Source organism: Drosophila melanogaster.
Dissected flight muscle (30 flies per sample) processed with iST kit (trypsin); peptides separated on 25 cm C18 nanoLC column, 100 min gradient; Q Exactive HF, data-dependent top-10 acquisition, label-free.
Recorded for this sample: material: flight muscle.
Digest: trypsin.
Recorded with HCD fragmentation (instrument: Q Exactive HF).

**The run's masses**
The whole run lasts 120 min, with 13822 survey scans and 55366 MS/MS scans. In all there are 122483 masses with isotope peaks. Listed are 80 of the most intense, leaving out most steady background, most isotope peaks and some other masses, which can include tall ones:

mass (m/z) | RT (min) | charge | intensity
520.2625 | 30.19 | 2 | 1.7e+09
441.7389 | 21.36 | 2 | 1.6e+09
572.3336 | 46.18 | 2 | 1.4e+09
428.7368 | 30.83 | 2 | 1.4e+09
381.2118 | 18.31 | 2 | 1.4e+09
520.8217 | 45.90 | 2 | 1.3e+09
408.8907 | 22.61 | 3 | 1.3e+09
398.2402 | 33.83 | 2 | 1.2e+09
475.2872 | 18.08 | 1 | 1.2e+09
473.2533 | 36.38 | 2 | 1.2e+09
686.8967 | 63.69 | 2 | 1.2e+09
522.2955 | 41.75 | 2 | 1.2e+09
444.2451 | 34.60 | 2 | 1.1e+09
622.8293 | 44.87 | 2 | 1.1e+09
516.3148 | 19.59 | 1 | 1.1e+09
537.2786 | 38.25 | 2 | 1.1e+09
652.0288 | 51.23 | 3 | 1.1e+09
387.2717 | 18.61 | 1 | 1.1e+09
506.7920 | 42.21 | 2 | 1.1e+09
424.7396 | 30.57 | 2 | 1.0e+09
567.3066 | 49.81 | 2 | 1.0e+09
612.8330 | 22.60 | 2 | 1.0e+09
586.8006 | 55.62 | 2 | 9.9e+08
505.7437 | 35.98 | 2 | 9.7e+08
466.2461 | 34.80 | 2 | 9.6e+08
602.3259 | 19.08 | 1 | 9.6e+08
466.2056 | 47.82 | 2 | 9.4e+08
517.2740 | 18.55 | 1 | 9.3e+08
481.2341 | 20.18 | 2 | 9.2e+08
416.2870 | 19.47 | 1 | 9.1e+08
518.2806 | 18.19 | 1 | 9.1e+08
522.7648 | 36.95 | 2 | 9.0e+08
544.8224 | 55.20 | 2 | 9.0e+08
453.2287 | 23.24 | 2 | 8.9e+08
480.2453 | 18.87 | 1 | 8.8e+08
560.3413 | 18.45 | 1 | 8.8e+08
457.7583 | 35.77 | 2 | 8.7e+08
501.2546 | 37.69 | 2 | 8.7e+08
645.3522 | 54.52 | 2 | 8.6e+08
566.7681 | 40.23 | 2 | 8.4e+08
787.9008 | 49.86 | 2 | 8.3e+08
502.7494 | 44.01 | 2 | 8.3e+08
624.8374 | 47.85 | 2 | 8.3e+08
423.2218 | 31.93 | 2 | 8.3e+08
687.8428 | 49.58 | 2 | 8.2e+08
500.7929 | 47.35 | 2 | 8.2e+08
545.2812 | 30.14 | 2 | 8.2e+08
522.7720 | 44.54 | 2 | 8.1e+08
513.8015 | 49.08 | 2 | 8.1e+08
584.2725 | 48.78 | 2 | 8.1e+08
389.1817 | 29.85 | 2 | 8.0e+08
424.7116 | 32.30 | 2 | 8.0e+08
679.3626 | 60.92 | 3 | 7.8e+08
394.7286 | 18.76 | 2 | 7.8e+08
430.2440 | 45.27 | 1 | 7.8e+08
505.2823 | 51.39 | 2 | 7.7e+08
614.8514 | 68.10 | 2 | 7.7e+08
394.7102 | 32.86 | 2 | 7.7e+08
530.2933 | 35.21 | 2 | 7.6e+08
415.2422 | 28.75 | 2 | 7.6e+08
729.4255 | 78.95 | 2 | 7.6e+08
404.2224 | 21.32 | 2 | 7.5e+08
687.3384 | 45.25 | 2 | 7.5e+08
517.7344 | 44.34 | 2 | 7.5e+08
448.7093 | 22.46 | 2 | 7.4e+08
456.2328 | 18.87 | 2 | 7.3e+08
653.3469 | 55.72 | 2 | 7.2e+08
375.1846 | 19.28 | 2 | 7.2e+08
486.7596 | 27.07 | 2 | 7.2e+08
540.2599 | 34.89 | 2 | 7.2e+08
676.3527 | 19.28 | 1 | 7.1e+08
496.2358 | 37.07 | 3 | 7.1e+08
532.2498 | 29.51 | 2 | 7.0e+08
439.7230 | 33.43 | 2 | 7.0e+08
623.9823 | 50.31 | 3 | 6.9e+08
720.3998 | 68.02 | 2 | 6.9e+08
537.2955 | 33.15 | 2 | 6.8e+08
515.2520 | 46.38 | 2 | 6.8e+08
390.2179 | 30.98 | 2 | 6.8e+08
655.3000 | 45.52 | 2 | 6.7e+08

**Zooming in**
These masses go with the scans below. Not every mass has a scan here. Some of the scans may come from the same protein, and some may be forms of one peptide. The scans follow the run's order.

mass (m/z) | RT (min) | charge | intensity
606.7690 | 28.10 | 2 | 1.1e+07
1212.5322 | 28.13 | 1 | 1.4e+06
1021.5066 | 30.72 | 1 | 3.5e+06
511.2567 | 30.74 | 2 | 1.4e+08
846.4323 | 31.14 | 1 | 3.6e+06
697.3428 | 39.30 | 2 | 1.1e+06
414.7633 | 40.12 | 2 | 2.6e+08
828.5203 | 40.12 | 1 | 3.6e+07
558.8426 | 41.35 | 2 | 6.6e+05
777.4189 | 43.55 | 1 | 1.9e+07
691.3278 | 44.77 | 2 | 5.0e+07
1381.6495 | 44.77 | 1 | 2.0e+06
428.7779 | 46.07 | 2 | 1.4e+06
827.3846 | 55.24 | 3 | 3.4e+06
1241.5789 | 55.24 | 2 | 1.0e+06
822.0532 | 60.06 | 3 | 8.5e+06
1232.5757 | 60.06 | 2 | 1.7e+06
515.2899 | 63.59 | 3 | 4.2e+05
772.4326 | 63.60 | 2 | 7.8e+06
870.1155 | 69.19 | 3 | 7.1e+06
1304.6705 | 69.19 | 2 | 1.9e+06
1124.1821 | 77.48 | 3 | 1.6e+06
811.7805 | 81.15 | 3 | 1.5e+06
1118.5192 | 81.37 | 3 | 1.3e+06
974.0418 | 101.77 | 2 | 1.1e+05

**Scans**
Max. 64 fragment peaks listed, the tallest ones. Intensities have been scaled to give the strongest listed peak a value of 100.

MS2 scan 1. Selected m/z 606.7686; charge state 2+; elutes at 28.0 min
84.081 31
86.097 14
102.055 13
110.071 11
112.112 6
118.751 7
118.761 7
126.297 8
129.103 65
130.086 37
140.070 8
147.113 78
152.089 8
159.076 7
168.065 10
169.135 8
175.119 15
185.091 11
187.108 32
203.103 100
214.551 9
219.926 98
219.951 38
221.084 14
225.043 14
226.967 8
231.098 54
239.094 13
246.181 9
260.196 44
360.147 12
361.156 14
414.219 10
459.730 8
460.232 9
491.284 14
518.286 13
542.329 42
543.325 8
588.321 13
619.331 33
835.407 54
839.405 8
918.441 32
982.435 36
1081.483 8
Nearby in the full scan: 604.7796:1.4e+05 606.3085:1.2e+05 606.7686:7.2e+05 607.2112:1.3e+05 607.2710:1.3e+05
Matched peaks:
m/z 147.113: y1
m/z 260.196: y2
m/z 518.286: y4
m/z 619.331: y5
m/z 835.407: y7
m/z 982.435: y8
m/z 231.098: b2
m/z 129.103: y1-18
m/z 130.086: y1-17
m/z 918.441: y8-64
m/z 203.103: a2
m/z 84.081: imm(K-17)
m/z 86.097: imm(L/I)
m/z 102.055: imm(E)
Top candidate: TEM[Oxidation]SETEEIK (prob. 99%)
Source protein: Calcium-transporting ATPase sarcoplasmic/endoplasmic reticulum type (SERCA, P22700)

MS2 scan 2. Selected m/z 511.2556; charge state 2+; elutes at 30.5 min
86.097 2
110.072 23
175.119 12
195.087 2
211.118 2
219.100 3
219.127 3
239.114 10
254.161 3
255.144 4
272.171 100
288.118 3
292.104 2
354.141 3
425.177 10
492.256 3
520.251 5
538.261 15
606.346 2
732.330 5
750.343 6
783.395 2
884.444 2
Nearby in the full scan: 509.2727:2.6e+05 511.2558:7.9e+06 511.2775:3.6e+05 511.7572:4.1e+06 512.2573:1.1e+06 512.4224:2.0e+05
Matched peaks:
m/z 175.119: y1
m/z 272.171: y2
m/z 783.395: y7
m/z 884.444: y8
m/z 239.114: b2
m/z 354.141: b3
m/z 425.177: b4
m/z 538.261: b5
m/z 750.343: b7
m/z 254.161: y2-18
m/z 255.144: y2-17
m/z 520.251: b5-18
m/z 732.330: b7-18
m/z 211.118: a2
m/z 288.118: internal TDA
m/z 86.097: imm(L/I)
m/z 110.072: imm(H)
Top candidate: HTDAIPDPR (prob. 99%)
Source protein: Calcium-transporting ATPase sarcoplasmic/endoplasmic reticulum type (SERCA, P22700)

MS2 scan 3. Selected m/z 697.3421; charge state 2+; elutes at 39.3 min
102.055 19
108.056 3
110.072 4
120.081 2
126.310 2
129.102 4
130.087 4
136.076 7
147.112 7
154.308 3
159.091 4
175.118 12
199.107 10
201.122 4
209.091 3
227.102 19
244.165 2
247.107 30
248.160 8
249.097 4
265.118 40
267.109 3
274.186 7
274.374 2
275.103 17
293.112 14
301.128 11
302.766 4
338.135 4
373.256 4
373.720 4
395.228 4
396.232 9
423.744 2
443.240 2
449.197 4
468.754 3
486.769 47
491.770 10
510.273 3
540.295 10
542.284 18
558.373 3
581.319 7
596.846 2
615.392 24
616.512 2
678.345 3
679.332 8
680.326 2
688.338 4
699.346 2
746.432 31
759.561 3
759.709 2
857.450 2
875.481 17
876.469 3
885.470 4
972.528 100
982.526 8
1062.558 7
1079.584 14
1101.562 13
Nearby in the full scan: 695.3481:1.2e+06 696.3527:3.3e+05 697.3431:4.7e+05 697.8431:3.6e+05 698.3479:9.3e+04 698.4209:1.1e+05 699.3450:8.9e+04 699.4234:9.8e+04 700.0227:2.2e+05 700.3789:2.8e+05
Matched peaks:
m/z 175.118: y1
m/z 274.186: y2
m/z 373.256: y3
m/z 558.373: y4
m/z 615.392: y5
m/z 746.432: y6
m/z 373.720: y6^2
m/z 875.481: y7
m/z 972.528: y8
m/z 486.769: y8^2
m/z 1101.562: y9
m/z 293.112: b2
m/z 542.284: y9-18^2
m/z 275.103: b2-18
m/z 102.055: a1
m/z 265.118: a2
m/z 688.338: parent-18^2
m/z 199.107: internal EP-28
m/z 209.091: internal EP-18
m/z 227.102: internal EP
m/z 699.346: internal PEMGK[Carbamidomethyl]V
m/z 136.076: imm(Y)
Top candidate: EYEPEMGK[Carbamidomethyl]VVR (prob. 75%)
Source protein: Calcium-transporting ATPase sarcoplasmic/endoplasmic reticulum type (SERCA, P22700), if the peptide is right

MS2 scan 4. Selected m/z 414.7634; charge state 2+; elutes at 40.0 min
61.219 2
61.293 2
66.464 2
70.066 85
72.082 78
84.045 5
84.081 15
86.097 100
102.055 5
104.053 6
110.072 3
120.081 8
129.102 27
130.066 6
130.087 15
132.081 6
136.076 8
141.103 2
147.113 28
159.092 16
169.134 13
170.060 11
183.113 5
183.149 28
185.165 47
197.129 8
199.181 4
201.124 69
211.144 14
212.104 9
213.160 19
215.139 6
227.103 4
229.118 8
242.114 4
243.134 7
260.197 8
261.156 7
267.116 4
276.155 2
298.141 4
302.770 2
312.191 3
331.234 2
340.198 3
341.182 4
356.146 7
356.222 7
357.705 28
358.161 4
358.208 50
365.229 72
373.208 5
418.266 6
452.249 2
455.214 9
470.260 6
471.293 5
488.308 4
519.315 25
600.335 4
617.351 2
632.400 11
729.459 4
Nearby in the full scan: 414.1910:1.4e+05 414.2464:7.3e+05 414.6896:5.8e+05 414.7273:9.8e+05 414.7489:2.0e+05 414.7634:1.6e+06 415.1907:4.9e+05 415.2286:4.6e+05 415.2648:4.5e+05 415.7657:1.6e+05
Matched peaks:
m/z 147.113: y1
m/z 260.197: y2
m/z 331.234: y3
m/z 418.266: y4
m/z 519.315: y5
m/z 632.400: y6
m/z 729.459: y7
m/z 365.229: y7^2
m/z 197.129: b2
m/z 129.102: y1-18
m/z 130.087: y1-17
m/z 201.124: y4-17^2
m/z 356.222: y7-18^2
m/z 169.134: a2
m/z 183.149: internal PL-28
m/z 211.144: internal PL
m/z 215.139: internal LT
m/z 312.191: internal PLT
m/z 373.208: internal LTSA
m/z 470.260: internal PLTSA
m/z 70.066: imm(P)
m/z 72.082: imm(V)
m/z 84.081: imm(K-17)
m/z 86.097: imm(L/I)
Top candidate: VPLTSALK (prob. 99%)
Source protein: Calcium-transporting ATPase sarcoplasmic/endoplasmic reticulum type (SERCA, P22700)
Another precursor seems to contribute: DLEIPNK/2 at m/z 414.73, with b2 229.118, y2 261.156, b3 358.161, y3 358.208, y4 471.293, y5 600.335

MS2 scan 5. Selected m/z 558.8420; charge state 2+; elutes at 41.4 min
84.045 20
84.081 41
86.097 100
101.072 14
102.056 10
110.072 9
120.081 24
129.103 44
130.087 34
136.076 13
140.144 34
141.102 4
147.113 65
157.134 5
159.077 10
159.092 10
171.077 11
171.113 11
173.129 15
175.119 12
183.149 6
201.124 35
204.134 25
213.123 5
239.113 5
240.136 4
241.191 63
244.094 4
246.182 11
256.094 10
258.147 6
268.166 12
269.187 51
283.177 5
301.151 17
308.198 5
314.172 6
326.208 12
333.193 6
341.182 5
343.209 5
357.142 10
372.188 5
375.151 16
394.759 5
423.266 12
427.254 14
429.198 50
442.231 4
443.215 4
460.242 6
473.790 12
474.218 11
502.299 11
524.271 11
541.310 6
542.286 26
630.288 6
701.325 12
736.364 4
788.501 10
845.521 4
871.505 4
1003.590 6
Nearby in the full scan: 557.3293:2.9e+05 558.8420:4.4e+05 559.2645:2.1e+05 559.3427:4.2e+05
Matched peaks:
m/z 147.113: y1
m/z 246.182: y2
m/z 788.501: y6
m/z 394.759: y6^2
m/z 845.521: y7
m/z 423.266: y7^2
m/z 473.790: y8^2
m/z 1003.590: y9
m/z 502.299: y9^2
m/z 171.113: b2
m/z 871.505: b8
m/z 129.103: y1-18
m/z 130.087: y1-17
m/z 427.254: b8-18^2
m/z 84.081: imm(K-17)
m/z 86.097: imm(L/I)
m/z 120.081: imm(F)
Top candidate: LGTGPK[Carbamidomethyl]LFVK (prob. 70%)
Source protein: Calcium-transporting ATPase sarcoplasmic/endoplasmic reticulum type (SERCA, P22700), if the peptide is right

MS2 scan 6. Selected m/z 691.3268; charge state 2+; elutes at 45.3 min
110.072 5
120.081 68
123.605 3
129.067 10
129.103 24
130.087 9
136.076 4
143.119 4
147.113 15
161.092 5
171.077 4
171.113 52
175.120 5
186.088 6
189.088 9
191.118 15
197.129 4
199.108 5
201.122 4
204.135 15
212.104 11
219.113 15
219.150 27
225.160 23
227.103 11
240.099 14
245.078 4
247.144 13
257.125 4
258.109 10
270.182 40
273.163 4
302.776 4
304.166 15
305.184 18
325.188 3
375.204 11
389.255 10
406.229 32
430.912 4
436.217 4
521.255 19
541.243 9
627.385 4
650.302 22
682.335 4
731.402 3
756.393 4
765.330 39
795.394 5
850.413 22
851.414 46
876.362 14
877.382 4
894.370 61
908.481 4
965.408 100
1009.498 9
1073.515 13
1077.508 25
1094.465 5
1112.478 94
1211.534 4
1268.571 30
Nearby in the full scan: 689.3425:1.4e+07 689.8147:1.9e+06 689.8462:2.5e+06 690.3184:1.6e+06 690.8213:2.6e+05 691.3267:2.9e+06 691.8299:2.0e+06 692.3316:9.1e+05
Matched peaks:
m/z 147.113: y1
m/z 204.135: y2
m/z 305.184: y3
m/z 406.229: y4
m/z 521.255: y5
m/z 650.302: y6
m/z 765.330: y7
m/z 894.370: y8
m/z 965.408: y9
m/z 1112.478: y10
m/z 1211.534: y11
m/z 1268.571: y12
m/z 171.113: b2
m/z 270.182: b3
m/z 129.103: y1-18
m/z 130.087: y1-17
m/z 876.362: y8-18
m/z 1094.465: y10-18
m/z 143.119: a2
m/z 191.118: internal FA-28
m/z 219.113: internal FA
m/z 219.150: internal VF-28
m/z 245.078: internal ED
m/z 247.144: internal VF
m/z 304.166: internal GVF
m/z 375.204: internal GVFA
m/z 120.081: imm(F)
Top candidate: IGVFAEDEDTTGK (prob. 99%)
Source protein: Calcium-transporting ATPase sarcoplasmic/endoplasmic reticulum type (SERCA, P22700)

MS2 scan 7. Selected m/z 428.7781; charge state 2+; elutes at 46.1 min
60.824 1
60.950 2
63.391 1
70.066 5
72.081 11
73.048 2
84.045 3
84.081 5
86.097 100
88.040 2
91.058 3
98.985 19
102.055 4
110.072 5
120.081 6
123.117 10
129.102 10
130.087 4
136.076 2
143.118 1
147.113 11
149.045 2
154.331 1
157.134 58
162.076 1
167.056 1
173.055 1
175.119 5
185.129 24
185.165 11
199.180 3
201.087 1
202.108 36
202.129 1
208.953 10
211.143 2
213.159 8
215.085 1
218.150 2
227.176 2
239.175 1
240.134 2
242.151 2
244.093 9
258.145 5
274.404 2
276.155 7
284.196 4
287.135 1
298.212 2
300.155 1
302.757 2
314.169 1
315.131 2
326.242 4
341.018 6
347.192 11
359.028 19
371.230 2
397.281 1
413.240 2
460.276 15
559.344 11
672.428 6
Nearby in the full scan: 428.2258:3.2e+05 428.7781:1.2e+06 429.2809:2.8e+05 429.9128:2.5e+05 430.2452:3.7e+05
Matched peaks:
m/z 147.113: y1
m/z 276.155: y2
m/z 347.192: y3
m/z 460.276: y4
m/z 559.344: y5
m/z 672.428: y6
m/z 185.129: b2
m/z 298.212: b3
m/z 397.281: b4
m/z 129.102: y1-18
m/z 130.087: y1-17
m/z 258.145: y2-18
m/z 157.134: a2
m/z 185.165: internal IV-28
m/z 199.180: internal LI-28
m/z 201.087: internal AE
m/z 213.159: internal IV
m/z 227.176: internal LI
m/z 284.196: internal VLA
m/z 314.169: internal LAE
m/z 326.242: internal LIV
m/z 413.240: internal VLAE
m/z 72.081: imm(V)
m/z 84.045: imm(E-18)
m/z 84.081: imm(K-17)
m/z 86.097: imm(L/I)
m/z 102.055: imm(E)
Top candidate: ALIVLAEK (prob. 99%)
Source protein: Calcium-transporting ATPase sarcoplasmic/endoplasmic reticulum type (SERCA, P22700)

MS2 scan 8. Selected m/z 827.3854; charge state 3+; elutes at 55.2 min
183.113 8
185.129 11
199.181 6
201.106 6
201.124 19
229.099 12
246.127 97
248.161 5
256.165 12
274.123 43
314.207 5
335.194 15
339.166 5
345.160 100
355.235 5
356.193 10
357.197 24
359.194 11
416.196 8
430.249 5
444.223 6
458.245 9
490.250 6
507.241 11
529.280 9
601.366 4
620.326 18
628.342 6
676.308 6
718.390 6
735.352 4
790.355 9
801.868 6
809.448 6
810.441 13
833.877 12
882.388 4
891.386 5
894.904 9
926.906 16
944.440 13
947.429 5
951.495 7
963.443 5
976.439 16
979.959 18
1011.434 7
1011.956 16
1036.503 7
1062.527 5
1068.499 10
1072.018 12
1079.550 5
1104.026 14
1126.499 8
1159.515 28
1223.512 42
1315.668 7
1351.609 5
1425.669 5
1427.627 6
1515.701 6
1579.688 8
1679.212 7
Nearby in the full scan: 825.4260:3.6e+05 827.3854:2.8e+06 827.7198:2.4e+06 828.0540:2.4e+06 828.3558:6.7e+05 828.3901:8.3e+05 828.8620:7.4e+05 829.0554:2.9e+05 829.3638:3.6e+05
Matched peaks:
m/z 248.161: y2
m/z 335.194: y3
m/z 507.241: y5
m/z 620.326: y6
m/z 735.352: y7
m/z 882.388: y8
m/z 1011.434: y9
m/z 1223.512: y11
m/z 1351.609: y12
m/z 676.308: y12^2
m/z 1579.688: y14
m/z 790.355: y14^2
m/z 833.877: y15^2
m/z 891.386: y16^2
m/z 926.906: y17^2
m/z 976.439: y18^2
m/z 1011.956: y19^2
m/z 1068.499: y20^2
m/z 1104.026: y21^2
m/z 274.123: b2
m/z 345.160: b3
m/z 458.245: b4
m/z 529.280: b5
m/z 628.342: b6
m/z 947.429: y9-64
m/z 1159.515: y11-64
m/z 1515.701: y14-64
m/z 801.868: y15-64^2
m/z 894.904: y17-64^2
m/z 944.440: y18-64^2
m/z 979.959: y19-64^2
m/z 1036.503: y20-64^2
m/z 1072.018: y21-64^2
m/z 246.127: a2
m/z 430.249: a4
m/z 185.129: internal LA
m/z 256.165: internal ALA
m/z 355.235: internal ALAV
m/z 357.197: internal PMK
Top candidate: C[Carbamidomethyl]LALAVADSPMKPDEM[Oxidation]DLGDSTK (prob. 99%)
Source protein: Calcium-transporting ATPase sarcoplasmic/endoplasmic reticulum type (SERCA, P22700)

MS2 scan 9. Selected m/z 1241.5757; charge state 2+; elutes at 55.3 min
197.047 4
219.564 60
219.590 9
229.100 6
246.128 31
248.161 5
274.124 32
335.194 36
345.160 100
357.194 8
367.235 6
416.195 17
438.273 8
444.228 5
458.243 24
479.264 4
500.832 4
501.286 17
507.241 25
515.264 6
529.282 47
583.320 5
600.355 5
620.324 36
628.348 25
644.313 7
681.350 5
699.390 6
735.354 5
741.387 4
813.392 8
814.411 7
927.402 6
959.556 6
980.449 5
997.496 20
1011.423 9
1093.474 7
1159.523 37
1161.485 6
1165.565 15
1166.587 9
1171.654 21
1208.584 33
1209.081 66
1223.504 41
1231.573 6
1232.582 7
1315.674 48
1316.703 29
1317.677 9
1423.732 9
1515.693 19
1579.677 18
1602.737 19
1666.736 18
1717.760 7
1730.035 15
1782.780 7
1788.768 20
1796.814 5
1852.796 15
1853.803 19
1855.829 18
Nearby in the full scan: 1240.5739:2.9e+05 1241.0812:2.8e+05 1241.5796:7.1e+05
Matched peaks:
m/z 248.161: y2
m/z 335.194: y3
m/z 507.241: y5
m/z 620.324: y6
m/z 735.354: y7
m/z 1011.423: y9
m/z 1223.504: y11
m/z 1579.677: y14
m/z 1666.736: y15
m/z 1852.796: y17
m/z 274.124: b2
m/z 345.160: b3
m/z 458.243: b4
m/z 529.282: b5
m/z 628.348: b6
m/z 699.390: b7
m/z 814.411: b8
m/z 1515.693: y14-64
m/z 1602.737: y15-64
m/z 1717.760: y16-64
m/z 1796.814: b17-64
m/z 246.128: a2
m/z 501.286: a5
m/z 600.355: a6
m/z 1231.573: parent-18^2
m/z 229.100: internal PM
m/z 357.194: internal PMK
m/z 444.228: internal SPMK
m/z 1853.803: y17 isotope
Top candidate: C[Carbamidomethyl]LALAVADSPMKPDEM[Oxidation]DLGDSTK selected as M+2 (prob. 99%)
Source protein: Calcium-transporting ATPase sarcoplasmic/endoplasmic reticulum type (SERCA, P22700)

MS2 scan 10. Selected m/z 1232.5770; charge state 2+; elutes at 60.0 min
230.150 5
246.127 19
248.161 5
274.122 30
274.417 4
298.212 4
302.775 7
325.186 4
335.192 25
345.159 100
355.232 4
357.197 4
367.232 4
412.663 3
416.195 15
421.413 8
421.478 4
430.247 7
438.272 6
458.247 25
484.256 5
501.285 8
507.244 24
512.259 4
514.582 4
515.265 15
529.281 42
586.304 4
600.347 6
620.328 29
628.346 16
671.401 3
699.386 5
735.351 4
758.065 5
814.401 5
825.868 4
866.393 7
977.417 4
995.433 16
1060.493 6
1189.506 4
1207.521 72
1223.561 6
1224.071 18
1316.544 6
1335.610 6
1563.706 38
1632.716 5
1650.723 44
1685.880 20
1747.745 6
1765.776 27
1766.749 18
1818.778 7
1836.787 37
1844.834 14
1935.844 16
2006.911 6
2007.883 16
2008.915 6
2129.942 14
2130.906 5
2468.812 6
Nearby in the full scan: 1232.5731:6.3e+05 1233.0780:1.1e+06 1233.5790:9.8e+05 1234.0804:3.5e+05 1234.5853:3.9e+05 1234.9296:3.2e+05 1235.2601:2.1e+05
Against scan 8, this peptide measures about 15.99 Da lighter. Shared peaks include that scan's b4, b5, b6, y2, y3, y5, y6 and y7. Moved by the same mass: that scan's y8 to 866.393, y9 to 995.433, y11 to 1207.521, y12 to 1335.610, y14 to 1563.706.
Matched peaks:
m/z 248.161: y2
m/z 335.192: y3
m/z 507.244: y5
m/z 620.328: y6
m/z 735.351: y7
m/z 866.393: y8
m/z 995.433: y9
m/z 1207.521: y11
m/z 1335.610: y12
m/z 1563.706: y14
m/z 1650.723: y15
m/z 825.868: y15^2
m/z 1765.776: y16
m/z 1836.787: y17
m/z 1935.844: y18
m/z 2006.911: y19
m/z 1060.493: y20^2
m/z 274.122: b2
m/z 345.159: b3
m/z 458.247: b4
m/z 529.281: b5
m/z 628.346: b6
m/z 699.386: b7
m/z 814.401: b8
m/z 1844.834: b17
m/z 2129.942: b20
m/z 230.150: y2-18
m/z 977.417: y9-18
m/z 1189.506: y11-18
m/z 1632.716: y15-18
m/z 1747.745: y16-18
m/z 1818.778: y17-18
m/z 246.127: a2
m/z 430.247: a4
m/z 501.285: a5
m/z 1223.561: parent-18^2
m/z 1224.071: parent-17^2
m/z 298.212: internal LAL
m/z 355.232: internal ALAV
m/z 357.197: internal PMK
Top candidate: C[Carbamidomethyl]LALAVADSPMKPDEMDLGDSTK (prob. 99%)
Source protein: Calcium-transporting ATPase sarcoplasmic/endoplasmic reticulum type (SERCA, P22700)

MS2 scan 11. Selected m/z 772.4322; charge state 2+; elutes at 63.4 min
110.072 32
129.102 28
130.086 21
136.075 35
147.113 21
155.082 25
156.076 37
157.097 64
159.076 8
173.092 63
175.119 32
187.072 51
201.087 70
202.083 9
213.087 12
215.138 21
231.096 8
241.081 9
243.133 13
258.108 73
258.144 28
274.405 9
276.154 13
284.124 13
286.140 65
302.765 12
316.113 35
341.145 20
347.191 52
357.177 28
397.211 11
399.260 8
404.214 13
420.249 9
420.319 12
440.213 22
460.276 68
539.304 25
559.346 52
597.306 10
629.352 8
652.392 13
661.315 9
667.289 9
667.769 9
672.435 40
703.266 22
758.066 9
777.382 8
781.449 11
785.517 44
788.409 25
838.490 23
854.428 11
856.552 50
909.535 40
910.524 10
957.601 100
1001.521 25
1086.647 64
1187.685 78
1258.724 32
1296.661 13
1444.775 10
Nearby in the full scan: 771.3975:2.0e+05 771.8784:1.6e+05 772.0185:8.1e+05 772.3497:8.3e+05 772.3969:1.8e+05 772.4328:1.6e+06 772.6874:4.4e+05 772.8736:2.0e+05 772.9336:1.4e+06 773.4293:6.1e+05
Against scan 7, this peptide measures about 687.31 Da heavier. The peaks in common include scan 7's y1, y2, y3, y4, y5 and y6.
Matched peaks:
m/z 147.113: y1
m/z 276.154: y2
m/z 347.191: y3
m/z 460.276: y4
m/z 559.346: y5
m/z 672.435: y6
m/z 785.517: y7
m/z 856.552: y8
m/z 957.601: y9
m/z 1086.647: y10
m/z 1187.685: y11
m/z 1258.724: y12
m/z 1444.775: y14
m/z 157.097: b2
m/z 286.140: b3
m/z 357.177: b4
m/z 130.086: y1-17
m/z 440.213: b5-18
m/z 854.428: b9-18
m/z 129.102: a2
m/z 258.144: a3
m/z 155.082: internal AT-18
m/z 159.076: internal GE-28
m/z 173.092: internal AT
m/z 187.072: internal GE
m/z 201.087: internal EA
m/z 213.087: internal TE-18
m/z 231.096: internal TE
m/z 258.108: internal GEA
m/z 399.260: internal TALI
Top candidate: VGEATETALIVLAEK (prob. 99%)
Source protein: Calcium-transporting ATPase sarcoplasmic/endoplasmic reticulum type (SERCA, P22700)

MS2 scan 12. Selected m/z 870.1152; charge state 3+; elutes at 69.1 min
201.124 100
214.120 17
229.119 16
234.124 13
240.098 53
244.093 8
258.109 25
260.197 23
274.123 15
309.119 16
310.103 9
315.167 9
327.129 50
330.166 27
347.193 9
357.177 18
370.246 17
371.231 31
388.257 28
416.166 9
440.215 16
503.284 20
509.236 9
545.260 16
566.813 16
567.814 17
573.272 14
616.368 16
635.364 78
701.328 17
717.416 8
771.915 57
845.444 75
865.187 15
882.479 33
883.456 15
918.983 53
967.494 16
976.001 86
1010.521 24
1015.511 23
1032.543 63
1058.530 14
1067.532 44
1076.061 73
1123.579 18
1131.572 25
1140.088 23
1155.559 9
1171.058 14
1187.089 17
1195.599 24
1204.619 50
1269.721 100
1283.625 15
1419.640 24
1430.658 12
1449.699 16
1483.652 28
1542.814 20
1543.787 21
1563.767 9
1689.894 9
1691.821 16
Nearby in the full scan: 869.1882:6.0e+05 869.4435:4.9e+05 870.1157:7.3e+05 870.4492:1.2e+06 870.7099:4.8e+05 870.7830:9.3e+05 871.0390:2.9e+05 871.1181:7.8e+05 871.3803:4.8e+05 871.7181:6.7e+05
Matched peaks:
m/z 260.197: y2
m/z 388.257: y3
m/z 503.284: y4
m/z 616.368: y5
m/z 717.416: y6
m/z 1269.721: y11
m/z 635.364: y11^2
m/z 1542.814: y14
m/z 771.915: y14^2
m/z 1689.894: y15
m/z 845.444: y15^2
m/z 918.983: y16^2
m/z 976.001: y17^2
m/z 1032.543: y18^2
m/z 1076.061: y19^2
m/z 1140.088: y20^2
m/z 1204.619: y21^2
m/z 201.124: b2
m/z 330.166: b3
m/z 545.260: b5
m/z 370.246: y3-18
m/z 371.231: y3-17
m/z 967.494: y17-17^2
m/z 1131.572: y20-17^2
m/z 1195.599: y21-18^2
m/z 440.215: b4-18
m/z 1419.640: b13-17
m/z 229.119: internal VE
m/z 240.098: internal EQ-18
m/z 244.093: internal DQ
m/z 258.109: internal EQ
m/z 315.167: internal SLN
m/z 357.177: internal VEQ
Top candidate: TVEQSLNFFGTDPERGLTLDQIK (prob. 99%)
Source protein: Calcium-transporting ATPase sarcoplasmic/endoplasmic reticulum type (SERCA, P22700)

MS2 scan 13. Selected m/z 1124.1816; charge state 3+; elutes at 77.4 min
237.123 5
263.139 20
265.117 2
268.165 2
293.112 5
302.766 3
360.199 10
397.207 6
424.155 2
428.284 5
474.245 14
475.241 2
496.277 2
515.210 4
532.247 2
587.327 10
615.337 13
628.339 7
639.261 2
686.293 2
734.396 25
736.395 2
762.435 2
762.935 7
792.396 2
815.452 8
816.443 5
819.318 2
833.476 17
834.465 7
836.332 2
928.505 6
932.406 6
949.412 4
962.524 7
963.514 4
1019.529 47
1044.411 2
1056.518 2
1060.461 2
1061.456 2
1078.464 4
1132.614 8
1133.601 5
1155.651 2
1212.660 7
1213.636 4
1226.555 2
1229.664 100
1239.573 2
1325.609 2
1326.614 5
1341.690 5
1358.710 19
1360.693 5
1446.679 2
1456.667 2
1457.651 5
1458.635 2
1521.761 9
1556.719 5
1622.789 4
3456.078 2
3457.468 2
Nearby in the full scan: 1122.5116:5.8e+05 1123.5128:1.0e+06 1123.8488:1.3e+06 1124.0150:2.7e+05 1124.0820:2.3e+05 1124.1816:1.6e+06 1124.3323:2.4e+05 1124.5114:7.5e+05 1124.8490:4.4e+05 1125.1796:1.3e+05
Matched peaks:
m/z 360.199: y3
m/z 474.245: y4
m/z 587.327: y5
m/z 734.396: y6
m/z 833.476: y7
m/z 962.524: y8
m/z 1019.529: y9
m/z 1132.614: y10
m/z 1229.664: y11
m/z 615.337: y11^2
m/z 1358.710: y12
m/z 1521.761: y13
m/z 1622.789: y14
m/z 515.210: b5
m/z 836.332: b8
m/z 949.412: b9
m/z 1078.464: b10
m/z 816.443: y7-17
m/z 1212.660: y11-17
m/z 1341.690: y12-17
m/z 819.318: b8-17
m/z 932.406: b9-17
m/z 1060.461: b10-18
m/z 1061.456: b10-17
m/z 237.123: internal TY-28
m/z 265.117: internal TY
m/z 268.165: internal PIG
m/z 293.112: internal YE
m/z 397.207: internal EPIG
m/z 424.155: internal FEM[Oxidation]
m/z 496.277: internal PIGEV
Top candidate: VEGNDSSFLEFEM[Oxidation]TGSTYEPIGEVFLNGQR selected as M+2 (prob. 99%)
Source protein: Calcium-transporting ATPase sarcoplasmic/endoplasmic reticulum type (SERCA, P22700)

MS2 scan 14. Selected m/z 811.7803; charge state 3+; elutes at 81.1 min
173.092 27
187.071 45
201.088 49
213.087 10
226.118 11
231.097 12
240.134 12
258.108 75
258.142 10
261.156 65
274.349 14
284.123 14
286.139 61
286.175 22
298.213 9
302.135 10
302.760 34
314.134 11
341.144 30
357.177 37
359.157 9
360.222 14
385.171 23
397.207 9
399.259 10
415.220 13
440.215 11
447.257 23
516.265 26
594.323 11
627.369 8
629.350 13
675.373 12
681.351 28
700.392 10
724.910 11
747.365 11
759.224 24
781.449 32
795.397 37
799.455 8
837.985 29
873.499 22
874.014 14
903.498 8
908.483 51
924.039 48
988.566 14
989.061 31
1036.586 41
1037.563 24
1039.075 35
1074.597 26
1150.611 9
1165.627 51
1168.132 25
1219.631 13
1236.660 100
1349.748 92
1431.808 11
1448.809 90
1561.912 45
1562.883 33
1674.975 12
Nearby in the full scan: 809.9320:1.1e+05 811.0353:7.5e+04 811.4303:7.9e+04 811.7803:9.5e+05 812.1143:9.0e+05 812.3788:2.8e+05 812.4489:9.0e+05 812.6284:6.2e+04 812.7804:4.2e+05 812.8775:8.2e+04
Against scan 11, the neutral mass is about 889.47 Da heavier. The peaks in common include scan 11's b3 and b4. Shifted by that mass: that scan's y1 to 1036.586 (y9 here), y2 to 1165.627 (y10 here), y3 to 1236.660 (y11 here), y4 to 1349.748 (y12 here), y5 to 1448.809 (y13 here).
Matched peaks:
m/z 261.156: y2
m/z 360.222: y3
m/z 447.257: y4
m/z 594.323: y5
m/z 681.351: y6
m/z 795.397: y7
m/z 908.483: y8
m/z 1036.586: y9
m/z 1165.627: y10
m/z 1236.660: y11
m/z 1349.748: y12
m/z 675.373: y12^2
m/z 1448.809: y13
m/z 724.910: y13^2
m/z 1561.912: y14
m/z 781.449: y14^2
m/z 1674.975: y15
m/z 837.985: y15^2
m/z 873.499: y16^2
m/z 924.039: y17^2
m/z 988.566: y18^2
m/z 1039.075: y19^2
m/z 1074.597: y20^2
m/z 286.139: b3
m/z 357.177: b4
m/z 1037.563: b20^2
m/z 1219.631: y11-17
m/z 440.215: b5-18
m/z 258.142: a3
m/z 173.092: internal AT
m/z 187.071: internal GE
m/z 201.088: internal EA
m/z 213.087: internal TE-18
m/z 231.097: internal TE
m/z 258.108: internal GEA
m/z 284.123: internal EAT-18
m/z 286.175: internal TAL
m/z 298.213: internal ALI
m/z 302.135: internal EAT
m/z 359.157: internal GEAT
m/z 399.259: internal TALI
m/z 415.220: internal ETAL
m/z 989.061: y18^2 isotope
Top candidate: VGEATETALIVLAEKLNSFSVNK (prob. 99%)
Source protein: Calcium-transporting ATPase sarcoplasmic/endoplasmic reticulum type (SERCA, P22700)

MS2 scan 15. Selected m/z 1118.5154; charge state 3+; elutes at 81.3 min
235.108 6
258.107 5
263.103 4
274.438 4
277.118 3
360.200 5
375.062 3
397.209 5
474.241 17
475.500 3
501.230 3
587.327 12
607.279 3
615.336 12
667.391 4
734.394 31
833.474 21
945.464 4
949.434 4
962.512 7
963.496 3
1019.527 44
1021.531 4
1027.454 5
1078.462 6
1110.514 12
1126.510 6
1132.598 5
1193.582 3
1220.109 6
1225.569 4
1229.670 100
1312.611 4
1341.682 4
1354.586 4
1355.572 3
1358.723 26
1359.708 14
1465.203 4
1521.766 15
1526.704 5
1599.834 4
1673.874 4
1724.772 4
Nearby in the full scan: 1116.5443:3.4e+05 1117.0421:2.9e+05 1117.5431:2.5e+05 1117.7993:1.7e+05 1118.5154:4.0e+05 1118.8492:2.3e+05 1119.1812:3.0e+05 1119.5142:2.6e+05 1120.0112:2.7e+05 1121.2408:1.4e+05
Matched peaks:
m/z 360.200: y3
m/z 474.241: y4
m/z 587.327: y5
m/z 734.394: y6
m/z 833.474: y7
m/z 962.512: y8
m/z 1019.527: y9
m/z 1132.598: y10
m/z 1229.670: y11
m/z 615.336: y11^2
m/z 1358.723: y12
m/z 1521.766: y13
m/z 949.434: b9
m/z 1078.462: b10
m/z 1354.586: b12
m/z 945.464: y8-17
m/z 1341.682: y12-17
m/z 235.108: internal SF
m/z 277.118: internal EF
m/z 397.209: internal EPIG
Top candidate: VEGNDSSFLEFEMTGSTYEPIGEVFLNGQR selected as M+1 (prob. 90%)
Source protein: Calcium-transporting ATPase sarcoplasmic/endoplasmic reticulum type (SERCA, P22700)

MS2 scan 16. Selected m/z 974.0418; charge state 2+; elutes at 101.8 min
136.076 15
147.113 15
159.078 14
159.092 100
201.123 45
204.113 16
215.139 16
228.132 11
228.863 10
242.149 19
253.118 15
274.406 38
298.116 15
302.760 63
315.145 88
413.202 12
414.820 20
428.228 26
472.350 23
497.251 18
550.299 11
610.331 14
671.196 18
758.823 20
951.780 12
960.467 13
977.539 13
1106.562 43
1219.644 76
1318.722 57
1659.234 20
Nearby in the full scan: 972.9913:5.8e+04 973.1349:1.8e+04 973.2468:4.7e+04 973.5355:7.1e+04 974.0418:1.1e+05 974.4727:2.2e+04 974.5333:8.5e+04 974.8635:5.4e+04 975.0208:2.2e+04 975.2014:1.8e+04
Matched peaks:
m/z 147.113: y1
m/z 472.350: y4
m/z 977.539: y8
m/z 1106.562: y9
m/z 1219.644: y10
m/z 610.331: y10^2
m/z 1318.722: y11
m/z 201.123: b2
m/z 497.251: b4-18
m/z 242.149: internal QL
m/z 315.145: internal WQ
m/z 428.228: internal IWQ
m/z 159.092: imm(W)
Top candidate: SIWQLVLEQFDDLLVK selected as M+1 (prob. 90%)
Source protein: Calcium-transporting ATPase sarcoplasmic/endoplasmic reticulum type (SERCA, P22700)

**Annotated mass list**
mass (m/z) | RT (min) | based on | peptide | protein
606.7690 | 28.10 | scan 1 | TEM[Oxidation]SETEEIK | SERCA
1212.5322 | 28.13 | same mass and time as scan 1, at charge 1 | TEM[Oxidation]SETEEIK | SERCA
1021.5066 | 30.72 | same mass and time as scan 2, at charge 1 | HTDAIPDPR | SERCA
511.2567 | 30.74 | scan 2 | HTDAIPDPR | SERCA
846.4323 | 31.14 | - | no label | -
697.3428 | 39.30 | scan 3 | EYEPEMGK[Carbamidomethyl]VVR (uncertain) | SERCA, if the peptide is right
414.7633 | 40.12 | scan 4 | VPLTSALK | SERCA
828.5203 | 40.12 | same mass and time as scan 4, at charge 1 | VPLTSALK | SERCA
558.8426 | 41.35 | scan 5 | LGTGPK[Carbamidomethyl]LFVK (uncertain) | SERCA, if the peptide is right
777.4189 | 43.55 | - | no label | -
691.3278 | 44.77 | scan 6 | IGVFAEDEDTTGK | SERCA
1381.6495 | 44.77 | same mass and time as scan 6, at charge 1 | IGVFAEDEDTTGK | SERCA
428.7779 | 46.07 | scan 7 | ALIVLAEK | SERCA
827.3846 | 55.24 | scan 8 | C[Carbamidomethyl]LALAVADSPMKPDEM[Oxidation]DLGDSTK | SERCA
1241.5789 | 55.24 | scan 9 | C[Carbamidomethyl]LALAVADSPMKPDEM[Oxidation]DLGDSTK selected as M+2 | SERCA
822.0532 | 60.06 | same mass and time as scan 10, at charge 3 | C[Carbamidomethyl]LALAVADSPMKPDEMDLGDSTK | SERCA
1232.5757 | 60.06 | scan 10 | C[Carbamidomethyl]LALAVADSPMKPDEMDLGDSTK | SERCA
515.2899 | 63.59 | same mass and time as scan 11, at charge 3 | VGEATETALIVLAEK | SERCA
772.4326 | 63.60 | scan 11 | VGEATETALIVLAEK | SERCA
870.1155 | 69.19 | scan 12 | TVEQSLNFFGTDPERGLTLDQIK | SERCA
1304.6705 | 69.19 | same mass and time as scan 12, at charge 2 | TVEQSLNFFGTDPERGLTLDQIK | SERCA
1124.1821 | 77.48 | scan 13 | VEGNDSSFLEFEM[Oxidation]TGSTYEPIGEVFLNGQR selected as M+2 | SERCA
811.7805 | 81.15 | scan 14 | VGEATETALIVLAEKLNSFSVNK | SERCA
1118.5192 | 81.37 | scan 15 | VEGNDSSFLEFEMTGSTYEPIGEVFLNGQR selected as M+1 | SERCA
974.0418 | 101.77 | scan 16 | SIWQLVLEQFDDLLVK selected as M+1 | SERCA

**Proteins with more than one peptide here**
- Scans 1, 2, 4, 6, 7, 8, 9, 10, 11, 12, 13, 14, 15 and 16: 11 peptides of Calcium-transporting ATPase sarcoplasmic/endoplasmic reticulum type (SERCA, P22700). These scans cover residues 8-30, 48-63, 190-198, 237-246, 372-401, 437-459, 535-542, 561-583 and 639-651 of its 1020 residues. Scans 3 and 5 may belong here too.